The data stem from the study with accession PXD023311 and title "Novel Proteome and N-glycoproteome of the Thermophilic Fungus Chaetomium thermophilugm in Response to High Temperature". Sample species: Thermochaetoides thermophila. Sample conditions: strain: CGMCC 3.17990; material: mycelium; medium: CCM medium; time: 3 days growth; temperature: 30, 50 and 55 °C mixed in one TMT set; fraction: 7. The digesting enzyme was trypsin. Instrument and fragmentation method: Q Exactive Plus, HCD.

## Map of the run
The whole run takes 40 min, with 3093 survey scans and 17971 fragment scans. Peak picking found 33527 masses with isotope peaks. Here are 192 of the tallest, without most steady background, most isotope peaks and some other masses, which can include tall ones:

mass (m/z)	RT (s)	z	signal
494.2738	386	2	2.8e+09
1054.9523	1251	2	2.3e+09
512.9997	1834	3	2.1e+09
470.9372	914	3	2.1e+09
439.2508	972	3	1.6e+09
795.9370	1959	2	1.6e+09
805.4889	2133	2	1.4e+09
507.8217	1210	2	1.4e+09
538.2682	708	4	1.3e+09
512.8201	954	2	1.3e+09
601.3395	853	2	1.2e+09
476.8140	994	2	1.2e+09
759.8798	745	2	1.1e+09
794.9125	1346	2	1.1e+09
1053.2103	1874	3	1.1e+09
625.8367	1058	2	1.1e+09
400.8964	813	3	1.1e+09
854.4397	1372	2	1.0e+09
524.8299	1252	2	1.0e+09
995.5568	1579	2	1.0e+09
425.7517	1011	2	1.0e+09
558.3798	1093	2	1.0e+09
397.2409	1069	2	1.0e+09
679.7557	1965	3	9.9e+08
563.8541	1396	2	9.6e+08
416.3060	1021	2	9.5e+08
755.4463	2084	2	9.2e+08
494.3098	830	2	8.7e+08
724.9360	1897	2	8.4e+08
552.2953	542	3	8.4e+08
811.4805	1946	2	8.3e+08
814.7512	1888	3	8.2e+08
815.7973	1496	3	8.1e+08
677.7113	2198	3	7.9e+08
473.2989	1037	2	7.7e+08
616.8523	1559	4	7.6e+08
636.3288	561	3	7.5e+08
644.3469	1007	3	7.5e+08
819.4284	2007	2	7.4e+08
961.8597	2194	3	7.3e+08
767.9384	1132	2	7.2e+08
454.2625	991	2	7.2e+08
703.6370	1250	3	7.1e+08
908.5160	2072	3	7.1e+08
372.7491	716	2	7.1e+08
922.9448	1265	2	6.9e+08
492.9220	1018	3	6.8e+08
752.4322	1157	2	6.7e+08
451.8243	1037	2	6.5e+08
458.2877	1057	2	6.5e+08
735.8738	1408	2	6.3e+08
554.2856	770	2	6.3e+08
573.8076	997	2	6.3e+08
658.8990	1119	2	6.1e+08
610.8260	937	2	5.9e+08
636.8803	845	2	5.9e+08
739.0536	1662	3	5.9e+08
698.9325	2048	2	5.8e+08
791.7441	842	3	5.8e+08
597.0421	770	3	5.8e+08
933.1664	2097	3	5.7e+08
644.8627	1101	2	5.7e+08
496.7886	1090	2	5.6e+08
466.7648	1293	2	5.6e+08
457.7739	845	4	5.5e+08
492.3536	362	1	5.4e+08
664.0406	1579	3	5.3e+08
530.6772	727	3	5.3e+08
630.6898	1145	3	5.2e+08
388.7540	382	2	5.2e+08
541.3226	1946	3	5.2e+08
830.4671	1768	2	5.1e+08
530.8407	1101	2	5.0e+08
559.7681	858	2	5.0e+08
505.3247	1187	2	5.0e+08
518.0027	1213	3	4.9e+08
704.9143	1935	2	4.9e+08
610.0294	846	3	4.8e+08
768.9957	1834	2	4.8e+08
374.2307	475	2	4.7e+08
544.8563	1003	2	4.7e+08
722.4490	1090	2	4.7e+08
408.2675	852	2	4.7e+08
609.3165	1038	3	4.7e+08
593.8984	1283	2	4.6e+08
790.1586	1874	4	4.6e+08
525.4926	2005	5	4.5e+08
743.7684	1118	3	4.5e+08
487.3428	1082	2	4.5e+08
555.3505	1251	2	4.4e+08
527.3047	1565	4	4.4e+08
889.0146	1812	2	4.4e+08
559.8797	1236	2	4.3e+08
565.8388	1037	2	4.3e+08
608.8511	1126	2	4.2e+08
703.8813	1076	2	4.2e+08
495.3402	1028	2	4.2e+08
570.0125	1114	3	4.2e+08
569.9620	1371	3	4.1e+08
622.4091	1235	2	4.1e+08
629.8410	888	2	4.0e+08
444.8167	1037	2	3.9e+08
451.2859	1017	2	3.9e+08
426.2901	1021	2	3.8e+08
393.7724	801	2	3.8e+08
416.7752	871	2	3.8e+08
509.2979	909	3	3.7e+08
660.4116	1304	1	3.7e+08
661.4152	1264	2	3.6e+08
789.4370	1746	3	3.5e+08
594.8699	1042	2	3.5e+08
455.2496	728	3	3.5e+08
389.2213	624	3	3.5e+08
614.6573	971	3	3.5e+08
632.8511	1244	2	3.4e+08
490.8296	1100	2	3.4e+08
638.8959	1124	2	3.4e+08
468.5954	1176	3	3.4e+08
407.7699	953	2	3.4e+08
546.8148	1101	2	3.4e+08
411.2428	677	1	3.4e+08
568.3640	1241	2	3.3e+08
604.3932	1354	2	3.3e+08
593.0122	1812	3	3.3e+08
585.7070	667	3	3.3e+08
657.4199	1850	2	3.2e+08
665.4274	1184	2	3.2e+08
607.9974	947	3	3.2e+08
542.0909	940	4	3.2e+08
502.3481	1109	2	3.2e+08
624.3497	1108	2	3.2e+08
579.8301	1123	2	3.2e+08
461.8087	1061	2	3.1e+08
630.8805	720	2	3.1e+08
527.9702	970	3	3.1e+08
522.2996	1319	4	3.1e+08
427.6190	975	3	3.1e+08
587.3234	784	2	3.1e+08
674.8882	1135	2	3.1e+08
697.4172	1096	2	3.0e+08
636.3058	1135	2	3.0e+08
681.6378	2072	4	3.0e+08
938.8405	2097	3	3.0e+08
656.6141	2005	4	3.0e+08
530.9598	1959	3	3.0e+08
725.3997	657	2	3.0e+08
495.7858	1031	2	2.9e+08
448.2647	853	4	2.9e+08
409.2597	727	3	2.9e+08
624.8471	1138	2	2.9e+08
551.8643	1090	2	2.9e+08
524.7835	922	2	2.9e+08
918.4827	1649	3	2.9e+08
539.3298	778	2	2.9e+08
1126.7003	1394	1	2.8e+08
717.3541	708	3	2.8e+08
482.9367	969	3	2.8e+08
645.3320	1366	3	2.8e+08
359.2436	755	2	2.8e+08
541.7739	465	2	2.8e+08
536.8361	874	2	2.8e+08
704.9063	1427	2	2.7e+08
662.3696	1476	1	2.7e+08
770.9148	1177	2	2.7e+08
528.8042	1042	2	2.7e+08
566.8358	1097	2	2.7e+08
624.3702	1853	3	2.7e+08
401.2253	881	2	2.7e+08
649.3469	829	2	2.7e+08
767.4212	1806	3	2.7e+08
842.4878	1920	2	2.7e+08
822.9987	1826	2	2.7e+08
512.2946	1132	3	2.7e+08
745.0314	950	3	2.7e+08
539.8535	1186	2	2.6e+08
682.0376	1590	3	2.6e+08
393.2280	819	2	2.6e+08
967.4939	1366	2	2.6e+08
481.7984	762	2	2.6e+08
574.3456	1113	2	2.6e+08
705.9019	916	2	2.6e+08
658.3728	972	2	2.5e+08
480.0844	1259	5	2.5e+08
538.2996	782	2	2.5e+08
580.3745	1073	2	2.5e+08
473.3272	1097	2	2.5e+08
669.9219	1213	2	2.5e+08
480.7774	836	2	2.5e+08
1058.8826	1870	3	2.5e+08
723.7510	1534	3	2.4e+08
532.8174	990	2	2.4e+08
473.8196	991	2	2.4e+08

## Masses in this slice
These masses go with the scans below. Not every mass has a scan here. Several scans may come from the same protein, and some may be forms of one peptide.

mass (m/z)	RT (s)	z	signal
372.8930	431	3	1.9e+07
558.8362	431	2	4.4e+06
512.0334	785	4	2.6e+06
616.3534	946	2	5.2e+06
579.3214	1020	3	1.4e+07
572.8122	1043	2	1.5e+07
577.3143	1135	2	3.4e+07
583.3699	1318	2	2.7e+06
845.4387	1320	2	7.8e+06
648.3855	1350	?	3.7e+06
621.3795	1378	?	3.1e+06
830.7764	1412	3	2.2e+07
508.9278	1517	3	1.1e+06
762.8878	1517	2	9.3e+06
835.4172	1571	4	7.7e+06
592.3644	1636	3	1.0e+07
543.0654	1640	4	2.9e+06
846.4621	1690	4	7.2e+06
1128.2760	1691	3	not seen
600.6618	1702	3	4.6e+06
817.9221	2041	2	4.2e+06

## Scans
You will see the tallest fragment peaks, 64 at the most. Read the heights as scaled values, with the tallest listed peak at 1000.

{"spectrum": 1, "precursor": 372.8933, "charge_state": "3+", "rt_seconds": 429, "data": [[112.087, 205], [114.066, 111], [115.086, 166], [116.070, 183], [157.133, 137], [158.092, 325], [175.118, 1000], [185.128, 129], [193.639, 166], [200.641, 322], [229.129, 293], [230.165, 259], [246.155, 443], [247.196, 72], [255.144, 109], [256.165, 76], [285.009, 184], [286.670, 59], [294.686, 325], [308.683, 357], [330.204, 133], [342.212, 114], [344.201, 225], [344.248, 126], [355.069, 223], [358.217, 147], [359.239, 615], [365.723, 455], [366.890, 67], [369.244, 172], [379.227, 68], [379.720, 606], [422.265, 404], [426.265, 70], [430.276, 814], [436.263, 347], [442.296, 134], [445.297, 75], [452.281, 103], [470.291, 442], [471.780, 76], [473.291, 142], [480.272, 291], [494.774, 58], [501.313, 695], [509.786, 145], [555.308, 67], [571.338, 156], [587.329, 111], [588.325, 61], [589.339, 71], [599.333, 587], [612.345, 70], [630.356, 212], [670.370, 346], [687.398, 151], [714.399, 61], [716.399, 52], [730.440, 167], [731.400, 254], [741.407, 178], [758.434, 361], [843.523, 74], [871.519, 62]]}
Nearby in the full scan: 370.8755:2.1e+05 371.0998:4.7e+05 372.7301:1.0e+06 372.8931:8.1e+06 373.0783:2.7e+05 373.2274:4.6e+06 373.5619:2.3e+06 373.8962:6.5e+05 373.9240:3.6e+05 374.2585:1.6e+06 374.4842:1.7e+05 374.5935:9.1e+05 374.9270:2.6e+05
Marked peaks: 175.118 [y1 +R]; 246.155 [y2 +A]; 359.239 [y3 +L]; 430.276 [y4 +A]; 501.313 [y5 +A]; 630.356 [y6 +E]; 731.400 [y7 +T]; 193.639 [b1²⁺ +[TMT6plex]-R]; 308.683 [b3²⁺ +TE]; 687.398 [b4 +A]; 344.201 [b4²⁺]; 758.434 [b5 +A]; 379.720 [b5²⁺]; 871.519 [b6 +L]; 436.263 [b6²⁺]; 471.780 [b7²⁺ +A]; 158.092 [y1-NH3]; 229.129 [y2-NH3]; 342.212 [y3-NH3]; 612.345 [y6-H2O]; 470.291 [b2-NH3]; 599.333 [b3-NH3]; 670.370 [b4-NH3]; 741.407 [b5-NH3]; 730.440 [a5]; 843.523 [a6]; 366.890 [parent-H2O³⁺]; 157.133 [AL-CO internal]; 185.128 [AL internal]; 256.165 [AAL internal]; 112.087 [imm. R-NH3]
Potential peptides: {"[TMT6plex]-RTEAALAR": "very strong, 99%"}
From: Cholesterol oxidase (CTHT_0027980, G0S7F7, Chaetomium thermophilum)

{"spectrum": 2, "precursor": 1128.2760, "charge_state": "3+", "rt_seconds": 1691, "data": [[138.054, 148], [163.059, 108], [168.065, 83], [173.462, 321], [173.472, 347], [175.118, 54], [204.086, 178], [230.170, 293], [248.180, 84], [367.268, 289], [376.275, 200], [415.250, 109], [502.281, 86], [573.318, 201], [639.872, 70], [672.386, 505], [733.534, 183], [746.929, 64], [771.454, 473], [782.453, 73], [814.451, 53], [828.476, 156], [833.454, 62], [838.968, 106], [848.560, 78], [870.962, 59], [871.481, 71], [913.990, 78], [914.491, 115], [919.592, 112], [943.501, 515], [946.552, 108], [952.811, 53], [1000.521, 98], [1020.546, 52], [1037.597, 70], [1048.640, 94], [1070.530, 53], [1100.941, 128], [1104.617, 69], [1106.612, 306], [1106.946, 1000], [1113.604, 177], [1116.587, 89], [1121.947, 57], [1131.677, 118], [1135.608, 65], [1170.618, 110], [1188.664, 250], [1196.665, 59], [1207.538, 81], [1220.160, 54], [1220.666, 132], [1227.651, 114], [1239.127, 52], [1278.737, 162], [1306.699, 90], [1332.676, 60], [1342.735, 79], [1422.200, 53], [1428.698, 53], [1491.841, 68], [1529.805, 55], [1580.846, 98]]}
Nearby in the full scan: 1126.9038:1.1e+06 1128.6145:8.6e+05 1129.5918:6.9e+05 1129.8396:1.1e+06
Marked peaks: 376.275 [y1 +K[TMT6plex]]; 733.534 [y2 +K[TMT6plex]]; 367.268 [y2²⁺]; 848.560 [y3 +D]; 919.592 [y4 +A]; 1048.640 [y5 +E]; 1342.735 [y7 +FM[Oxidation]]; 870.962 [y11²⁺]; 1106.612 [y16²⁺]; 1220.160 [y19²⁺ +GLG]; 415.250 [b2 +[TMT6plex]-GQ]; 502.281 [b3 +S]; 573.318 [b4 +A]; 672.386 [b5 +V]; 771.454 [b6 +V]; 828.476 [b7 +G]; 943.501 [b8 +N[Deamidated]]; 1000.521 [b9 +G]; 1113.604 [b10 +L]; 1170.618 [b11 +G]; 1227.651 [b12 +G]; 1131.677 [y6-CH4SO]; 1278.737 [y7-CH4SO]; 838.968 [y11-CH4SO²⁺]; 1121.947 [parent-H2O³⁺]; 230.170 [intact tag]; 1220.666 [y19²⁺+i]
Potential peptides: {"[TMT6plex]-GQSAVVGN[Deamidated]GLGGTSLINANVFM[Oxidation]EADK[TMT6plex]K[TMT6plex] isolated at M+1": "strong, 90%"}
From: Cholesterol oxidase (CTHT_0027980, G0S7F7, Chaetomium thermophilum)

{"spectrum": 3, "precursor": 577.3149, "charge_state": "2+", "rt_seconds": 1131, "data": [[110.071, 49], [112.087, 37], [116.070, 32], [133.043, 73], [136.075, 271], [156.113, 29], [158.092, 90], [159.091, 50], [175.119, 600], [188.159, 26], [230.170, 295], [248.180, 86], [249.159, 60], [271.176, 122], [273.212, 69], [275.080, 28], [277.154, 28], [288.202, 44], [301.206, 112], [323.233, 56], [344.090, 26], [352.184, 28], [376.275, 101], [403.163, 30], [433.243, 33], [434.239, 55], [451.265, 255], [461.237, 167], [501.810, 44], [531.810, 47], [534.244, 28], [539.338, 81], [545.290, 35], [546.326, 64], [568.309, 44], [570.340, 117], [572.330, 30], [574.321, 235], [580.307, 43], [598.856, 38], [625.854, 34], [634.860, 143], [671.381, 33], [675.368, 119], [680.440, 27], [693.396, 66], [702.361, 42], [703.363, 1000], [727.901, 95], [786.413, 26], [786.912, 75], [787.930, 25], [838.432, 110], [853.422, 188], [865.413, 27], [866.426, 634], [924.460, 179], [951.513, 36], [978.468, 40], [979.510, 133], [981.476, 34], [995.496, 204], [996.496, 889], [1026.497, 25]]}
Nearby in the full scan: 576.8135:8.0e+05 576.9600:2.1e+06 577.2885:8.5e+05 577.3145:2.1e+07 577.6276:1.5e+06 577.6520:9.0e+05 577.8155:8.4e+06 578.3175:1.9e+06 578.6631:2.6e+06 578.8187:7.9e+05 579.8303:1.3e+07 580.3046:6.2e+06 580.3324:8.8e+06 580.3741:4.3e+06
Marked peaks: 175.119 [y1 +R]; 288.202 [y2 +I]; 451.265 [y3 +Y]; 580.307 [y4 +E]; 693.396 [y5 +L]; 853.422 [y6 +C[Carbamidomethyl]]; 301.206 [b1 +[TMT6plex]-A]; 461.237 [b2 +C[Carbamidomethyl]]; 574.321 [b3 +L]; 703.363 [b4 +E]; 866.426 [b5 +Y]; 979.510 [b6 +I]; 158.092 [y1-NH3]; 271.176 [y2-NH3]; 434.239 [y3-NH3]; 273.212 [a1]; 433.243 [a2]; 546.326 [a3]; 675.368 [a4]; 838.432 [a5]; 951.513 [a6]; 568.309 [parent-H2O²⁺]; 249.159 [YI-CO internal]; 277.154 [YI internal]; 403.163 [C[Carbamidomethyl]LE internal]; 112.087 [imm. R-NH3]; 133.043 [imm. C(cam)]; 136.075 [imm. Y]; 230.170 [intact tag]
Potential peptides: {"[TMT6plex]-AC[Carbamidomethyl]LEYIR": "very strong, 99%"}
From: Cholesterol oxidase (CTHT_0027980, G0S7F7, Chaetomium thermophilum)

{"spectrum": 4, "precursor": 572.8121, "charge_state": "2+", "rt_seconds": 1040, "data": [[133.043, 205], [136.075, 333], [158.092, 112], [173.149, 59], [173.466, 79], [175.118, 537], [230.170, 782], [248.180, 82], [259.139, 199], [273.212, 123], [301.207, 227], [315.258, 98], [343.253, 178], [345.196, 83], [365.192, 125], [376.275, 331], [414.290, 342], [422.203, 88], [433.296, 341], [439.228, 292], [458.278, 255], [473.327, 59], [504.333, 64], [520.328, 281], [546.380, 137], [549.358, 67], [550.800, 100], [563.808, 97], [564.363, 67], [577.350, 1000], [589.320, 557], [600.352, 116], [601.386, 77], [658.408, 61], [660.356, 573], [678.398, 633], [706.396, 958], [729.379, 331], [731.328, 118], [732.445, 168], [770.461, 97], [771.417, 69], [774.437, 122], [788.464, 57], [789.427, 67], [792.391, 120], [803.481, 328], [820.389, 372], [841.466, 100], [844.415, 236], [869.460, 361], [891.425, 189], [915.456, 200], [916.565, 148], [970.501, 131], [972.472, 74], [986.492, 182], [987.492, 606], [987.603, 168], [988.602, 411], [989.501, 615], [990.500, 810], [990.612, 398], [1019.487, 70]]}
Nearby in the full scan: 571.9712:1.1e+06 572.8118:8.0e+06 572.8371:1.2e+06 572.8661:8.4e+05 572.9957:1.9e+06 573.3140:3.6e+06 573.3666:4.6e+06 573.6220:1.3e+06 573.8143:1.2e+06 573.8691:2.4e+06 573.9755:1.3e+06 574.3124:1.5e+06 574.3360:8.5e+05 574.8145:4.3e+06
Marked peaks: 175.118 [y1 +R]; 439.228 [y3 +YT]; 731.328 [y5 +YE]; 844.415 [y6 +L]; 301.207 [b1 +[TMT6plex]-A]; 414.290 [b2 +L]; 577.350 [b3 +Y]; 706.396 [b4 +E]; 869.460 [b5 +Y]; 970.501 [b6 +T]; 158.092 [y1-NH3]; 259.139 [y2-NH3]; 422.203 [y3-NH3]; 273.212 [a1]; 549.358 [a3]; 678.398 [a4]; 841.466 [a5]; 563.808 [parent-H2O²⁺]; 136.075 [imm. Y]; 230.170 [intact tag]
Potential peptides: {"[TMT6plex]-ALYEYTR": "very strong, 99%"}
From: Actin cytoskeleton-regulatory complex protein SLA1 (CTHT_0003190, G0RZJ6, Chaetomium thermophilum)
Another precursor seems to contribute: [TMT6plex]-LAGEGLK[TMT6plex] [z=2] - 376.275 [y1]; 546.380 [y3]; 600.352 [b4]; 732.445 [y5]; 770.461 [b6]; 803.481 [y6]

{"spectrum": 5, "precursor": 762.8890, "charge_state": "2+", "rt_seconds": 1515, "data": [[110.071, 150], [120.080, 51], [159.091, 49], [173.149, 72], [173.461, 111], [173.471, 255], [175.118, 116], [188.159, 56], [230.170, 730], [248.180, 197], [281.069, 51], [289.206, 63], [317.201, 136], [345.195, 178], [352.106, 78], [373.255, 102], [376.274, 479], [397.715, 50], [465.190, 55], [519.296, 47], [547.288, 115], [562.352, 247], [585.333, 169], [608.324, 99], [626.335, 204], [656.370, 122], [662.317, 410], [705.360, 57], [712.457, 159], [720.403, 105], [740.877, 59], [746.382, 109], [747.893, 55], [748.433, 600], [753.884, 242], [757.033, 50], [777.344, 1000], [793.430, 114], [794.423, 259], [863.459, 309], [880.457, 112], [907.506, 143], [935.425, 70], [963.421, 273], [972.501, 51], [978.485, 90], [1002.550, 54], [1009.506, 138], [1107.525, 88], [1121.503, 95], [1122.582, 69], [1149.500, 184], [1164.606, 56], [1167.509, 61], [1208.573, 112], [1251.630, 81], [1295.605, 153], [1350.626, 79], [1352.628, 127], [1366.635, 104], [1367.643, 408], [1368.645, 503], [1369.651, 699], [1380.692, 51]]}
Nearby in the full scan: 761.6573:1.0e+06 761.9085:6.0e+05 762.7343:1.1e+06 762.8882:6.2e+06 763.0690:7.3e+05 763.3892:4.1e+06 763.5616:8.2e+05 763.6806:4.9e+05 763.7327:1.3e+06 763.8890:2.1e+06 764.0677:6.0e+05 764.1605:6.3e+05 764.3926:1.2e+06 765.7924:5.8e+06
Marked peaks: 376.274 [y1 +K[TMT6plex]]; 562.352 [y2 +W]; 748.433 [y3 +W]; 863.459 [y4 +D]; 978.485 [y5 +D]; 1107.525 [y6 +E]; 1208.573 [y7 +T]; 317.201 [b1 +[TMT6plex]-S]; 547.288 [b3 +TE]; 662.317 [b4 +D]; 777.344 [b5 +D]; 963.421 [b6 +W]; 1149.500 [b7 +W]; 289.206 [a1]; 519.296 [a3]; 935.425 [a6]; 1121.503 [a7]; 753.884 [parent-H2O²⁺]; 159.091 [imm. W]; 230.170 [intact tag]
Potential peptides: {"[TMT6plex]-STEDDWWK[TMT6plex]": "very strong, 99%"}
From: Actin cytoskeleton-regulatory complex protein SLA1 (CTHT_0003190, G0RZJ6, Chaetomium thermophilum)

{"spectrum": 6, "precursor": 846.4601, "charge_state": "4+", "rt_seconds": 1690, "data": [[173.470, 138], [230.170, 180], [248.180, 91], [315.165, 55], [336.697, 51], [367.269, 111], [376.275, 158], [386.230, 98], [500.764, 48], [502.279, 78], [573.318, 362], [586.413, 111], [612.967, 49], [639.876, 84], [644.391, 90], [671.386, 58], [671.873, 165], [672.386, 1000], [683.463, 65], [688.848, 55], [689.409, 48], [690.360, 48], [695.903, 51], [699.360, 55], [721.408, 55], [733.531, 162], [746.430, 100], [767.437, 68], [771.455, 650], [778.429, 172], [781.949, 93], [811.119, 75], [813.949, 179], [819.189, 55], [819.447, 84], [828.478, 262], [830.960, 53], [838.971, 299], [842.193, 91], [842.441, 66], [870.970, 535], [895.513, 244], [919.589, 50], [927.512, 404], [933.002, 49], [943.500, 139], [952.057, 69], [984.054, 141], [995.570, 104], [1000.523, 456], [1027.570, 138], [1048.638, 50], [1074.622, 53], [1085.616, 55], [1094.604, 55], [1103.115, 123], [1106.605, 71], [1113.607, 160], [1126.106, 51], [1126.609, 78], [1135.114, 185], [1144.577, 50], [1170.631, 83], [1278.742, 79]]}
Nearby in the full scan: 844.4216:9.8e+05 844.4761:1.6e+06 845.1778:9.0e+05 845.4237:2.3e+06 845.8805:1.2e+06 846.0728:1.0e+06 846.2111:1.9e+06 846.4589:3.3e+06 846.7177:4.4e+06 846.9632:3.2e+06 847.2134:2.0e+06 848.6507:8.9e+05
Marked peaks: 376.275 [y1 +K[TMT6plex]]; 733.531 [y2 +K[TMT6plex]]; 367.269 [y2²⁺]; 919.589 [y4 +AD]; 1048.638 [y5 +E]; 671.873 [y7²⁺ +FM[Oxidation]]; 721.408 [y8²⁺ +V]; 778.429 [y9²⁺ +N]; 813.949 [y10²⁺ +A]; 870.970 [y11²⁺ +N]; 927.512 [y12²⁺ +I]; 984.054 [y13²⁺ +L]; 1027.570 [y14²⁺ +S]; 1106.605 [y16²⁺ +GT]; 1135.114 [y17²⁺ +G]; 502.279 [b3 +[TMT6plex]-GQS]; 573.318 [b4 +A]; 672.386 [b5 +V]; 771.455 [b6 +V]; 828.478 [b7 +G]; 943.500 [b8 +N[Deamidated]]; 1000.523 [b9 +G]; 1113.607 [b10 +L]; 1170.631 [b11 +G]; 1278.742 [y7-CH4SO]; 639.876 [y7-CH4SO²⁺]; 689.409 [y8-CH4SO²⁺]; 746.430 [y9-CH4SO²⁺]; 781.949 [y10-CH4SO²⁺]; 838.971 [y11-CH4SO²⁺]; 895.513 [y12-CH4SO²⁺]; 952.057 [y13-CH4SO²⁺]; 995.570 [y14-CH4SO²⁺]; 1103.115 [y17-CH4SO²⁺]; 1126.106 [y17-H2O²⁺]; 1126.609 [y17-NH3²⁺]; 644.391 [a5]; 1085.616 [a10]; 230.170 [intact tag]
Potential peptides: {"[TMT6plex]-GQSAVVGN[Deamidated]GLGGTSLINANVFM[Oxidation]EADK[TMT6plex]K[TMT6plex] isolated at M+1": "strong, 90%"}
From: Cholesterol oxidase (CTHT_0027980, G0S7F7, Chaetomium thermophilum)

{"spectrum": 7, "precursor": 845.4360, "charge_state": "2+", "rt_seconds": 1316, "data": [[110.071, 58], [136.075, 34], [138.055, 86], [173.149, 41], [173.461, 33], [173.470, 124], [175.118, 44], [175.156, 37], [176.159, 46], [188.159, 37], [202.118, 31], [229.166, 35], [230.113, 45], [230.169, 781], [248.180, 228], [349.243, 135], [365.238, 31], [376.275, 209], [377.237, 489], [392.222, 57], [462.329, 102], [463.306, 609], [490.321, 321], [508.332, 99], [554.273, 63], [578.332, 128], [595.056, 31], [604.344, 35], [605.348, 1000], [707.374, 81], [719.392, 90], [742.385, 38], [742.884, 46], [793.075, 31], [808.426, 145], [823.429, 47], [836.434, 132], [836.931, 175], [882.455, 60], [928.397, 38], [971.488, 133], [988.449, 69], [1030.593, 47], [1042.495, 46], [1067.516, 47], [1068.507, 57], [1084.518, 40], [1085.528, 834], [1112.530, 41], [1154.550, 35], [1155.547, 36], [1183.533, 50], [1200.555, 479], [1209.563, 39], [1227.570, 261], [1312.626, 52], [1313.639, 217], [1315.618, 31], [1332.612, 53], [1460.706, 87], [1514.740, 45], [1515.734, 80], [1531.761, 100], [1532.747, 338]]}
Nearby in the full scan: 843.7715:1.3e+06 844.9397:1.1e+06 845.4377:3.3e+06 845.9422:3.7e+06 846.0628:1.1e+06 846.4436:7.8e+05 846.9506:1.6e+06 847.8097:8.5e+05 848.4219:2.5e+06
Marked peaks: 376.275 [y1 +K[TMT6plex]]; 463.306 [y2 +S]; 578.332 [y3 +D]; 707.374 [y4 +E]; 808.426 [y5 +T]; 971.488 [y6 +Y]; 1085.528 [y7 +N]; 1200.555 [y8 +N[Deamidated]]; 1313.639 [y9 +I]; 377.237 [b1 +[TMT6plex]-F]; 490.321 [b2 +I]; 605.348 [b3 +N[Deamidated]]; 719.392 [b4 +N]; 882.455 [b5 +Y]; 1227.570 [b8 +TED]; 1067.516 [y7-H2O]; 1068.507 [y7-NH3]; 1183.533 [y8-NH3]; 1209.563 [b8-H2O]; 349.243 [a1]; 462.329 [a2]; 836.434 [parent-H2O²⁺]; 836.931 [parent-NH3²⁺]; 136.075 [imm. Y]; 230.169 [intact tag]
Potential peptides: {"[TMT6plex]-FIN[Deamidated]NYTEDSK[TMT6plex]": "very strong, 99%"}
From: Cholesterol oxidase (CTHT_0027980, G0S7F7, Chaetomium thermophilum)

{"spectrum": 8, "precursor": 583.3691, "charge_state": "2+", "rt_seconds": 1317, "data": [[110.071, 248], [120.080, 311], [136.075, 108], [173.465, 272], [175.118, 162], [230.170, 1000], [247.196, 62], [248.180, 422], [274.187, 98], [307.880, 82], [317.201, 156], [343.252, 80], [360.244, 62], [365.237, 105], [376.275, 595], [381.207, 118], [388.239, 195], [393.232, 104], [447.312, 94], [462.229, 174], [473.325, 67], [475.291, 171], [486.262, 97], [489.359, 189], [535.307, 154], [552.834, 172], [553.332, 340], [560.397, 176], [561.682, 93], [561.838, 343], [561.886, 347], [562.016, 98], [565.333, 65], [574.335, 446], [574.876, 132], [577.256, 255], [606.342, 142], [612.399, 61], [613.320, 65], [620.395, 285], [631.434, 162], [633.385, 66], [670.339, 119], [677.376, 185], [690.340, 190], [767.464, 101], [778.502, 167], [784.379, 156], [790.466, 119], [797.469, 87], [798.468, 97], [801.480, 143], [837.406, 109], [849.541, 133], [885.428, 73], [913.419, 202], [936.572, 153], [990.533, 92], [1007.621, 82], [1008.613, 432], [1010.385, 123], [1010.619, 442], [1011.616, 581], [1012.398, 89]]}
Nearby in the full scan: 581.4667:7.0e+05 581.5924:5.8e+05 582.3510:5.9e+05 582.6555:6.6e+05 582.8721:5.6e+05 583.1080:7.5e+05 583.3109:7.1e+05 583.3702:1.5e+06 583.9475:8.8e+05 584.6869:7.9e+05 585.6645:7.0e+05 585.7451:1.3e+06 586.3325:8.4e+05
Marked peaks: 376.275 [y1 +K[TMT6plex]]; 489.359 [y2 +L]; 560.397 [y3 +A]; 631.434 [y4 +A]; 778.502 [y5 +F]; 849.541 [y6 +A]; 317.201 [b1 +[TMT6plex]-S]; 388.239 [b2 +A]; 535.307 [b3 +F]; 606.342 [b4 +A]; 677.376 [b5 +A]; 790.466 [b6 +L]; 360.244 [a2]; 120.080 [imm. F]; 230.170 [intact tag]
Potential peptides: {"[TMT6plex]-SAFAALK[TMT6plex]": "very strong, 99%"}
From: Conserved oligomeric Golgi complex subunit 3 (CTHT_0016260, G0S277, Chaetomium thermophilum)

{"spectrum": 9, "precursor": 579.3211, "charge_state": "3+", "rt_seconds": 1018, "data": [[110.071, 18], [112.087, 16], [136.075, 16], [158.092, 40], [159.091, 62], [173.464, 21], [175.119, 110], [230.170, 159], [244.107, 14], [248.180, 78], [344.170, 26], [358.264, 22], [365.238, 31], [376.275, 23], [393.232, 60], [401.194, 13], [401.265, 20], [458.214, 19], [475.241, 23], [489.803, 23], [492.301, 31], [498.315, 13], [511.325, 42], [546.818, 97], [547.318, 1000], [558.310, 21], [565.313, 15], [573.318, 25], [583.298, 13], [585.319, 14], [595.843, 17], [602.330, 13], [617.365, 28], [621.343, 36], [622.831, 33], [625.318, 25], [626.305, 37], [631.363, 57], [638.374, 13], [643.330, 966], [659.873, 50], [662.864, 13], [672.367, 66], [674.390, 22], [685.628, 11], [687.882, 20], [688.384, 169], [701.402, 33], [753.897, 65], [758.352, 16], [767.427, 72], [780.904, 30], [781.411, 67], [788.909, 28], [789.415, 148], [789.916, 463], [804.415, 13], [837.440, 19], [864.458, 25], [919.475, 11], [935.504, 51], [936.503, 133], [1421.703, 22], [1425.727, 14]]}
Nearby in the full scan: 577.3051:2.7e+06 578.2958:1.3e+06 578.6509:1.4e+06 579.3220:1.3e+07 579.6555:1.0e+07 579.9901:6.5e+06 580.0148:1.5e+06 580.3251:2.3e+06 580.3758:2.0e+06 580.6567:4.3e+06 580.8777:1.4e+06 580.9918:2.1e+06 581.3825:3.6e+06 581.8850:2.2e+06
Marked peaks: 175.119 [y1 +R]; 475.241 [y4 +GGW]; 643.330 [y6 +PA]; 758.352 [y7 +D]; 558.310 [y8²⁺ +K[TMT6plex]]; 622.831 [y9²⁺ +E]; 672.367 [y10²⁺ +V]; 393.232 [b1 +[TMT6plex]-Y]; 492.301 [b2 +V]; 621.343 [b3 +E]; 489.803 [b4²⁺ +K[TMT6plex]]; 547.318 [b5²⁺ +D]; 595.843 [b6²⁺ +P]; 631.363 [b7²⁺ +A]; 659.873 [b8²⁺ +G]; 688.384 [b9²⁺ +G]; 158.092 [y1-NH3]; 344.170 [y2-NH3]; 401.194 [y3-NH3]; 458.214 [y4-NH3]; 626.305 [y6-NH3]; 365.238 [a1]; 573.318 [parent-H2O³⁺]; 244.107 [GW internal]; 602.330 [EK[TMT6plex]D internal]; 701.402 [VEK[TMT6plex]D internal]; 112.087 [imm. R-NH3]; 136.075 [imm. Y]; 159.091 [imm. W]; 230.170 [intact tag]
Potential peptides: {"[TMT6plex]-YVEK[TMT6plex]DPAGGWR": "very strong, 99%"}
From: Cholesterol oxidase (CTHT_0027980, G0S7F7, Chaetomium thermophilum)

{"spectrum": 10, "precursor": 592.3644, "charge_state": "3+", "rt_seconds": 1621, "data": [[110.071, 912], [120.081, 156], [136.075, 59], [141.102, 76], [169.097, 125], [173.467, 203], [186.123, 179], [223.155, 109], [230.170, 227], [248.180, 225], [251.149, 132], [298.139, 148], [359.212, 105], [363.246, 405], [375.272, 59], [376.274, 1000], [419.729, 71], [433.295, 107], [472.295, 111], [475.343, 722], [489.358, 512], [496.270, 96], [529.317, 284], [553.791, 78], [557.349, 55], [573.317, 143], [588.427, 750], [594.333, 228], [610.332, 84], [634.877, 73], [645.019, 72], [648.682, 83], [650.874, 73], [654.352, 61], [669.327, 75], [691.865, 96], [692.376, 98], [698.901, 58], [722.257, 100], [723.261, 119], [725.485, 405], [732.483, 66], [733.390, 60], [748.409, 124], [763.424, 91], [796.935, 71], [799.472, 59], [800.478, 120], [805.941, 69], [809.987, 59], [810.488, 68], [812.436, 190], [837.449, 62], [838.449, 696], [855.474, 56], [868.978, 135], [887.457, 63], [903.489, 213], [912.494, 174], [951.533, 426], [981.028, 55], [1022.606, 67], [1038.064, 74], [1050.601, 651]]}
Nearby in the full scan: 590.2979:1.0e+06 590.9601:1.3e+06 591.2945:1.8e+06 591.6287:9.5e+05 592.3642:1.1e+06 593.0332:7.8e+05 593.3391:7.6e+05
Marked peaks: 376.274 [y1 +K[TMT6plex]]; 475.343 [y2 +V]; 588.427 [y3 +L]; 725.485 [y4 +H]; 363.246 [y4²⁺]; 359.212 [b1 +[TMT6plex]-E]; 472.295 [b2 +L]; 529.317 [b3 +G]; 838.449 [b6 +PPD]; 951.533 [b7 +L]; 1050.601 [b8 +V]; 594.333 [b9²⁺ +H]; 650.874 [b10²⁺ +L]; 1022.606 [a8]; 223.155 [HL-CO internal]; 251.149 [HL internal]; 110.071 [imm. H]; 230.170 [intact tag]
Potential peptides: {"[TMT6plex]-ELGPPDLVHLVK[TMT6plex]": "very strong, 99%"}
From: Bud site selection protein (CTHT_0035890, G0S724, Chaetomium thermophilum)

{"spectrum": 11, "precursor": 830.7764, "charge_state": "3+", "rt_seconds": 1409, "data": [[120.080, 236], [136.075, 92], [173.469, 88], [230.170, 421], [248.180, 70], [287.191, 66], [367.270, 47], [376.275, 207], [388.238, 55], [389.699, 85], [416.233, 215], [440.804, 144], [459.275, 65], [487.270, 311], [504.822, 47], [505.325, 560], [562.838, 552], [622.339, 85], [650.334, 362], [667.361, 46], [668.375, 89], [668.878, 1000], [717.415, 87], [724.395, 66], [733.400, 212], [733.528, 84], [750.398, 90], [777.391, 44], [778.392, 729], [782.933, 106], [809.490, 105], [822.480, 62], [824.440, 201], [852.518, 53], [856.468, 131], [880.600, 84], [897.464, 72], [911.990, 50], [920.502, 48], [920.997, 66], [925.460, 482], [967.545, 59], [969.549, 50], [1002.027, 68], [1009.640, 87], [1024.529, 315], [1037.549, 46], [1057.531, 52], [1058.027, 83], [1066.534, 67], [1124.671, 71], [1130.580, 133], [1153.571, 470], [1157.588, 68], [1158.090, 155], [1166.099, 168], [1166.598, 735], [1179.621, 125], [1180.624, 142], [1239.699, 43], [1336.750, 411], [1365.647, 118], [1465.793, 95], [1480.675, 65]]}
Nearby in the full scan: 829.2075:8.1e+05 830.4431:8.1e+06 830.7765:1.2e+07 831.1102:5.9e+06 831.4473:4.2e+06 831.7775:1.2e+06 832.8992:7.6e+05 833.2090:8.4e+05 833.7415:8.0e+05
Marked peaks: 376.275 [y1 +K[TMT6plex]]; 733.528 [y2 +K[TMT6plex]]; 367.270 [y2²⁺]; 880.600 [y3 +F]; 440.804 [y3²⁺]; 1009.640 [y4 +E]; 505.325 [y4²⁺]; 1124.671 [y5 +D]; 562.838 [y5²⁺]; 1239.699 [y6 +D]; 1336.750 [y7 +P]; 668.878 [y7²⁺]; 1465.793 [y8 +E]; 733.400 [y8²⁺]; 782.933 [y9²⁺ +V]; 856.468 [y10²⁺ +F]; 920.502 [y11²⁺ +Q]; 1002.027 [y12²⁺ +Y]; 1037.549 [y13²⁺ +A]; 287.191 [b1 +[TMT6plex]-G]; 416.233 [b2 +E]; 487.270 [b3 +A]; 650.334 [b4 +Y]; 778.392 [b5 +Q]; 925.460 [b6 +F]; 1024.529 [b7 +V]; 1153.571 [b8 +E]; 1365.647 [b10 +PD]; 1480.675 [b11 +D]; 1057.531 [b14²⁺ +EFK[TMT6plex]]; 724.395 [y8-H2O²⁺]; 911.990 [y11-NH3²⁺]; 388.238 [a2]; 459.275 [a3]; 622.339 [a4]; 750.398 [a5]; 897.464 [a6]; 824.440 [parent-H2O³⁺]; 120.080 [imm. F]; 136.075 [imm. Y]; 230.170 [intact tag]; 920.997 [y11²⁺+i]; 1058.027 [b14²⁺+i]
Potential peptides: {"[TMT6plex]-GEAYQFVEPDDEFK[TMT6plex]K[TMT6plex] isolated at M+1": "very strong, 99%"}
From: Cholesterol oxidase (CTHT_0027980, G0S7F7, Chaetomium thermophilum)

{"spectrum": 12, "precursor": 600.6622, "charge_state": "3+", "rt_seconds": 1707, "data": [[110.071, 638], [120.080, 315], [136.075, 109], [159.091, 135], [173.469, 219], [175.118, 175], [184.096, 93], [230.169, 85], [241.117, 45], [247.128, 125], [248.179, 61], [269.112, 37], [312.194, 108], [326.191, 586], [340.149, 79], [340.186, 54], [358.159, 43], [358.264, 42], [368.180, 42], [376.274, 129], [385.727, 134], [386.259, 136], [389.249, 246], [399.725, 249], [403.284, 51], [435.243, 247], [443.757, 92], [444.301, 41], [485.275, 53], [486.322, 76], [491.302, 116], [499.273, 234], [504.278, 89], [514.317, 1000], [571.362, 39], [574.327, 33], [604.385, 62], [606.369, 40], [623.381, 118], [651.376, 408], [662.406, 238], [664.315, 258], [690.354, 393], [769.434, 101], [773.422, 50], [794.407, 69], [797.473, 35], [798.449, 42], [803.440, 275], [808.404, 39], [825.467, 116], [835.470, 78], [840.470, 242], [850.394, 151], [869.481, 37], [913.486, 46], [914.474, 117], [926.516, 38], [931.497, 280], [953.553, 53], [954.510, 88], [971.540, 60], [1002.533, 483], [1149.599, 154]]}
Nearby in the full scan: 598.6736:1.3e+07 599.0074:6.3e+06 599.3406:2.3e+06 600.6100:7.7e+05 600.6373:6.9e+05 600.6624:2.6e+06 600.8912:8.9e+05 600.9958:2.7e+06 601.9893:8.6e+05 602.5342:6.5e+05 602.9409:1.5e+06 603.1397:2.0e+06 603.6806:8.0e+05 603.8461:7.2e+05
Marked peaks: 175.118 [y1 +R]; 389.249 [y3 +TL]; 504.278 [y4 +D]; 690.354 [y5 +W]; 803.440 [y6 +I]; 931.497 [y7 +Q]; 1002.533 [y8 +A]; 1149.599 [y9 +F]; 386.259 [b2 +[TMT6plex]-GV]; 514.317 [b3 +Q]; 651.376 [b4 +H]; 326.191 [b4²⁺]; 798.449 [b5 +F]; 399.725 [b5²⁺]; 869.481 [b6 +A]; 435.243 [b6²⁺]; 499.273 [b7²⁺ +Q]; 913.486 [y7-H2O]; 914.474 [y7-NH3]; 358.264 [a2]; 486.322 [a3]; 623.381 [a4]; 110.071 [imm. H]; 120.080 [imm. F]; 159.091 [imm. W]; 230.169 [intact tag]
Potential peptides: {"[TMT6plex]-GVQHFAQIWDTLR": "very strong, 99%"}
From: Conserved oligomeric Golgi complex subunit 3 (CTHT_0016260, G0S277, Chaetomium thermophilum)

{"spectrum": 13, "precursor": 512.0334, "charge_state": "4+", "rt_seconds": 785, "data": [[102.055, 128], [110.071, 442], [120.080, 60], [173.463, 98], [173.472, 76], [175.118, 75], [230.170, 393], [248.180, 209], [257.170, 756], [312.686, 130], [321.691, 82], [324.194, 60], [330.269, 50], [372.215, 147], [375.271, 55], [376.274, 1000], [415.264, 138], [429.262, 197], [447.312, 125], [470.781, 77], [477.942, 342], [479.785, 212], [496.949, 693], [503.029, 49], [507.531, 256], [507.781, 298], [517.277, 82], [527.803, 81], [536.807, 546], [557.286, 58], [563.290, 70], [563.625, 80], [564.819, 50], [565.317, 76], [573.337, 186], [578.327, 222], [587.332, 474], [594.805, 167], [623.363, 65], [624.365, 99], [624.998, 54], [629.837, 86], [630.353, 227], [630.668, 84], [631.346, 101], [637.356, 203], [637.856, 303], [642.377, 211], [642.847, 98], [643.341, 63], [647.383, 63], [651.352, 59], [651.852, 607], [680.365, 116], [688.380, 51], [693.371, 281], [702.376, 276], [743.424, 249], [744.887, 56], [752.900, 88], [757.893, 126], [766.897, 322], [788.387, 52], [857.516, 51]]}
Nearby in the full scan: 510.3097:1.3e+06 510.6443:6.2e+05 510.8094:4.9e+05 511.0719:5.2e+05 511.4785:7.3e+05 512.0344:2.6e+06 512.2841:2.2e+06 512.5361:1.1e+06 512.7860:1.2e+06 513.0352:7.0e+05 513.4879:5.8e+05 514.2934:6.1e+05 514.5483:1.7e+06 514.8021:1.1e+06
Marked peaks: 376.274 [y1 +K[TMT6plex]]; 257.170 [y2²⁺ +H]; 642.377 [y3 +E]; 321.691 [y3²⁺]; 743.424 [y4 +T]; 372.215 [y4²⁺]; 594.805 [y8²⁺]; 651.352 [y9²⁺ +I]; 647.383 [b3 +[TMT6plex]-RFN]; 324.194 [b3²⁺]; 857.516 [b5 +PI]; 429.262 [b5²⁺]; 479.785 [b6²⁺ +T]; 536.807 [b7²⁺ +N]; 587.332 [b8²⁺ +T]; 651.852 [b9²⁺ +E]; 702.376 [b10²⁺ +T]; 766.897 [b11²⁺ +E]; 557.286 [b12³⁺ +H]; 624.365 [y3-H2O]; 312.686 [y3-H2O²⁺]; 630.353 [b3-NH3]; 470.781 [b6-H2O²⁺]; 527.803 [b7-H2O²⁺]; 578.327 [b8-H2O²⁺]; 642.847 [b9-H2O²⁺]; 643.341 [b9-NH3²⁺]; 693.371 [b10-H2O²⁺]; 757.893 [b11-H2O²⁺]; 507.531 [parent-H2O⁴⁺]; 507.781 [parent-NH3⁴⁺]; 102.055 [imm. E]; 110.071 [imm. H]; 120.080 [imm. F]; 230.170 [intact tag]
Potential peptides: {"[TMT6plex]-RFNPITNTETEHK[TMT6plex]": "very strong, 99%"}
From: Bud site selection protein (CTHT_0035890, G0S724, Chaetomium thermophilum)

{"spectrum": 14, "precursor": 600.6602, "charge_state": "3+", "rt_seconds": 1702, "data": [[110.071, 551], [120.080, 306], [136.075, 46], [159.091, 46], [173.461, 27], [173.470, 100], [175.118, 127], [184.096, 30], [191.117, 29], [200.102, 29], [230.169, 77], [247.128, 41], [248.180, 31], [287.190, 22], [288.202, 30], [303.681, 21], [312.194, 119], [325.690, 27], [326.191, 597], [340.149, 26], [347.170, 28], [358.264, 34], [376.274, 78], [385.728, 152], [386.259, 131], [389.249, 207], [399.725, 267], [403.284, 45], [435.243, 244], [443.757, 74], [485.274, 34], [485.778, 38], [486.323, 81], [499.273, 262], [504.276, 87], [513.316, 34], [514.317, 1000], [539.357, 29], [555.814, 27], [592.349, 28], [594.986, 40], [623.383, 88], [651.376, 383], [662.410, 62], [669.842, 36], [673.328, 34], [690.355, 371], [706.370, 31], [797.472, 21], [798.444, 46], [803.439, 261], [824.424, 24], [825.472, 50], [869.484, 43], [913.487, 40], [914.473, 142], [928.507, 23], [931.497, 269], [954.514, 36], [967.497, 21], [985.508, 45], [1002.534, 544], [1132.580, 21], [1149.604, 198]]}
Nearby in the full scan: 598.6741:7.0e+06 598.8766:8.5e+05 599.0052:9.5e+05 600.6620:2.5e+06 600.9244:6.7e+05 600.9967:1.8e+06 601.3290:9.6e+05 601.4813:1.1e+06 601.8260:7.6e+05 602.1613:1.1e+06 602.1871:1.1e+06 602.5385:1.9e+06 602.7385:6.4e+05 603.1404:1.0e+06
The same precursor as scan 12 and at about the same time. The peaks in common include scan 12's y1, y3, y4, y5, y6, y7, y8 and y9.
Marked peaks: 175.118 [y1 +R]; 288.202 [y2 +L]; 389.249 [y3 +T]; 504.276 [y4 +D]; 690.355 [y5 +W]; 803.439 [y6 +I]; 931.497 [y7 +Q]; 1002.534 [y8 +A]; 1149.604 [y9 +F]; 287.190 [b1 +[TMT6plex]-G]; 386.259 [b2 +V]; 514.317 [b3 +Q]; 651.376 [b4 +H]; 326.191 [b4²⁺]; 798.444 [b5 +F]; 399.725 [b5²⁺]; 869.484 [b6 +A]; 435.243 [b6²⁺]; 499.273 [b7²⁺ +Q]; 555.814 [b8²⁺ +I]; 706.370 [b10²⁺ +WD]; 673.328 [y5-NH3]; 913.487 [y7-H2O]; 914.473 [y7-NH3]; 985.508 [y8-NH3]; 1132.580 [y9-NH3]; 358.264 [a2]; 486.323 [a3]; 623.383 [a4]; 594.986 [parent-NH3³⁺]; 200.102 [AQ internal]; 347.170 [FAQ internal]; 110.071 [imm. H]; 120.080 [imm. F]; 159.091 [imm. W]; 230.169 [intact tag]
Potential peptides: {"[TMT6plex]-GVQHFAQIWDTLR": "very strong, 99%"}
From: Conserved oligomeric Golgi complex subunit 3 (CTHT_0016260, G0S277, Chaetomium thermophilum)

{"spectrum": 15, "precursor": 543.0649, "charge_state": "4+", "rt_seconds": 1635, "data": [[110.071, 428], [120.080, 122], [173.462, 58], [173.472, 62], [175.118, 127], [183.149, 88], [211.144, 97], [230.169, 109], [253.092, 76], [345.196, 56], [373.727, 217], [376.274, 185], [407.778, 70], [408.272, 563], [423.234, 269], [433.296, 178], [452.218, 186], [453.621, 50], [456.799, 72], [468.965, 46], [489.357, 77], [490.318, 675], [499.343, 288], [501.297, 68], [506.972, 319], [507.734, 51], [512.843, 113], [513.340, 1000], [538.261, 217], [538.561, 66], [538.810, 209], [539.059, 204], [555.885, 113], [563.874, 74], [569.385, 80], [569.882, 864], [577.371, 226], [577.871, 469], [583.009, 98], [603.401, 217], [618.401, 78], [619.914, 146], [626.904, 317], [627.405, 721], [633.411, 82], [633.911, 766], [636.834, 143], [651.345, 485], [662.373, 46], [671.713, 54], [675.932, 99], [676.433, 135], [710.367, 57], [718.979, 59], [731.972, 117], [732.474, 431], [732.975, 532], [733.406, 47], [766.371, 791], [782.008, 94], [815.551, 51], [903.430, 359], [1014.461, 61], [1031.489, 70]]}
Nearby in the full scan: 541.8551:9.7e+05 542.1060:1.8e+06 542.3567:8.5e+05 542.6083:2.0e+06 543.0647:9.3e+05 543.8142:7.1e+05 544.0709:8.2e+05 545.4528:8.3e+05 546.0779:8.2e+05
Marked peaks: 175.118 [y1 +R]; 423.234 [y3 +TF]; 538.261 [y4 +D]; 651.345 [y5 +L]; 766.371 [y6 +D]; 903.430 [y7 +H]; 452.218 [y7²⁺]; 1031.489 [y8 +Q]; 345.196 [b1 +[TMT6plex]-D]; 408.272 [b3²⁺ +LK[TMT6plex]]; 456.799 [b4²⁺ +P]; 513.340 [b5²⁺ +I]; 569.882 [b6²⁺ +I]; 633.911 [b7²⁺ +Q]; 506.972 [b9³⁺ +HD]; 583.009 [b11³⁺ +LD]; 1014.461 [y8-NH3]; 507.734 [y8-NH3²⁺]; 538.561 [parent-H2O⁴⁺]; 538.810 [parent-NH3⁴⁺]; 183.149 [PI-CO internal]; 211.144 [PI internal]; 253.092 [HD internal]; 110.071 [imm. H]; 120.080 [imm. F]; 230.169 [intact tag]; 539.059 [parent-NH3⁴⁺+i]
Potential peptides: {"[TMT6plex]-DLK[TMT6plex]PIIQHDLDTFR": "very strong, 99%"}
From: Conserved oligomeric Golgi complex subunit 3 (CTHT_0016260, G0S277, Chaetomium thermophilum)

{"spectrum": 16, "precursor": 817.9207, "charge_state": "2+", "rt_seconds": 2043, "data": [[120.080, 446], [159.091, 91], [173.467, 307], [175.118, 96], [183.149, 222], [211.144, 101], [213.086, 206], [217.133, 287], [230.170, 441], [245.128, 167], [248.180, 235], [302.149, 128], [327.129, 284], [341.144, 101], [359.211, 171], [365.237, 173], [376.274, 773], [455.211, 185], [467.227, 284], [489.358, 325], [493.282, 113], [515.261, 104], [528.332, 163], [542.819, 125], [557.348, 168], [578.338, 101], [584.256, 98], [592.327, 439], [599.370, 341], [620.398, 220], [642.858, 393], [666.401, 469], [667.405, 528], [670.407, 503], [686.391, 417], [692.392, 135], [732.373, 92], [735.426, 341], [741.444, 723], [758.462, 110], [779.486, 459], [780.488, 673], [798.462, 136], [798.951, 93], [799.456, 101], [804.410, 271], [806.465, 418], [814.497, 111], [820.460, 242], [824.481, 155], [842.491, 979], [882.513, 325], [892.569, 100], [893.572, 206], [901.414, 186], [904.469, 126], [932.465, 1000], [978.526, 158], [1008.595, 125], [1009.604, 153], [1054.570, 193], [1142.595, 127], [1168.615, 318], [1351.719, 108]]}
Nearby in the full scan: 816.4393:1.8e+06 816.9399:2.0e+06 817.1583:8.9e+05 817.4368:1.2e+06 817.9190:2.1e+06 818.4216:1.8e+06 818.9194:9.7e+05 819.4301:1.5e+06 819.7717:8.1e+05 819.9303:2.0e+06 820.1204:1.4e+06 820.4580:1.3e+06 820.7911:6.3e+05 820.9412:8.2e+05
Marked peaks: 467.227 [y4]; 528.332 [b3 +[TMT6plex]-ANL]; 599.370 [b4 +A]; 670.407 [b5 +A]; 741.444 [b6 +A]; 842.491 [b7 +T]; 1054.570 [b9 +PD]; 1168.615 [b10 +N]; 824.481 [b7-H2O]; 814.497 [a7]; 302.149 [PFG internal]; 327.129 [PDN internal]; 120.080 [imm. F]; 230.170 [intact tag]
Potential peptides: {"[TMT6plex]-ANLAAATPDNPFGF": "very strong, 99%"}
From: Actin cytoskeleton-regulatory complex protein SLA1 (CTHT_0003190, G0RZJ6, Chaetomium thermophilum)

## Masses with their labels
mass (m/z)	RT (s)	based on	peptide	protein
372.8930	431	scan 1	[TMT6plex]-RTEAALAR	Cholesterol oxidase (G0S7F7)
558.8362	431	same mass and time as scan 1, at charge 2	[TMT6plex]-RTEAALAR	Cholesterol oxidase (G0S7F7)
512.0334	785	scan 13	[TMT6plex]-RFNPITNTETEHK[TMT6plex]	Bud site selection protein (G0S724)
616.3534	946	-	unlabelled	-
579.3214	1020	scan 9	[TMT6plex]-YVEK[TMT6plex]DPAGGWR	Cholesterol oxidase (G0S7F7)
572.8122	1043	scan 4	[TMT6plex]-ALYEYTR	Actin cytoskeleton-regulatory complex protein SLA1 (G0RZJ6)
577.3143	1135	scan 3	[TMT6plex]-AC[Carbamidomethyl]LEYIR	Cholesterol oxidase (G0S7F7)
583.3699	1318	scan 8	[TMT6plex]-SAFAALK[TMT6plex]	Conserved oligomeric Golgi complex subunit 3 (G0S277)
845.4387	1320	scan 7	[TMT6plex]-FIN[Deamidated]NYTEDSK[TMT6plex]	Cholesterol oxidase (G0S7F7)
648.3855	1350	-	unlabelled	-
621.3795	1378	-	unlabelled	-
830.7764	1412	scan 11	[TMT6plex]-GEAYQFVEPDDEFK[TMT6plex]K[TMT6plex] isolated at M+1	Cholesterol oxidase (G0S7F7)
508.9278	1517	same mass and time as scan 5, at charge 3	[TMT6plex]-STEDDWWK[TMT6plex]	Actin cytoskeleton-regulatory complex protein SLA1 (G0RZJ6)
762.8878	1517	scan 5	[TMT6plex]-STEDDWWK[TMT6plex]	Actin cytoskeleton-regulatory complex protein SLA1 (G0RZJ6)
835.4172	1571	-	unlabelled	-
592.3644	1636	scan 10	[TMT6plex]-ELGPPDLVHLVK[TMT6plex]	Bud site selection protein (G0S724)
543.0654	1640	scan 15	[TMT6plex]-DLK[TMT6plex]PIIQHDLDTFR	Conserved oligomeric Golgi complex subunit 3 (G0S277)
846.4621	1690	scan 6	[TMT6plex]-GQSAVVGN[Deamidated]GLGGTSLINANVFM[Oxidation]EADK[TMT6plex]K[TMT6plex] isolated at M+1	Cholesterol oxidase (G0S7F7)
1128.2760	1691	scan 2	[TMT6plex]-GQSAVVGN[Deamidated]GLGGTSLINANVFM[Oxidation]EADK[TMT6plex]K[TMT6plex] isolated at M+1	Cholesterol oxidase (G0S7F7)
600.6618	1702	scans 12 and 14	[TMT6plex]-GVQHFAQIWDTLR	Conserved oligomeric Golgi complex subunit 3 (G0S277)
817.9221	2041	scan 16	[TMT6plex]-ANLAAATPDNPFGF	Actin cytoskeleton-regulatory complex protein SLA1 (G0RZJ6)

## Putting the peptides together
- Scans 1, 2, 3, 6, 7, 9 and 11: 6 peptides of Cholesterol oxidase (CTHT_0027980, G0S7F7, Chaetomium thermophilum). These scans cover residues 202-228, 360-370, 518-525, 974-983, 1077-1083 and 1341-1355 of its 1364 residues.
- Scans 4, 5 and 16: 3 peptides of Actin cytoskeleton-regulatory complex protein SLA1 (CTHT_0003190, G0RZJ6, Chaetomium thermophilum). These scans cover residues 35-42, 75-81 and 1252-1265 of its 1265 residues.
- Scans 8, 12, 14 and 15: 3 peptides of Conserved oligomeric Golgi complex subunit 3 (CTHT_0016260, G0S277, Chaetomium thermophilum). These scans cover residues 358-371, 416-422 and 634-646 of its 792 residues.
- Scans 10 and 13: 2 peptides of Bud site selection protein (CTHT_0035890, G0S724, Chaetomium thermophilum). These scans cover residues 30-41 and 164-176 of its 694 residues.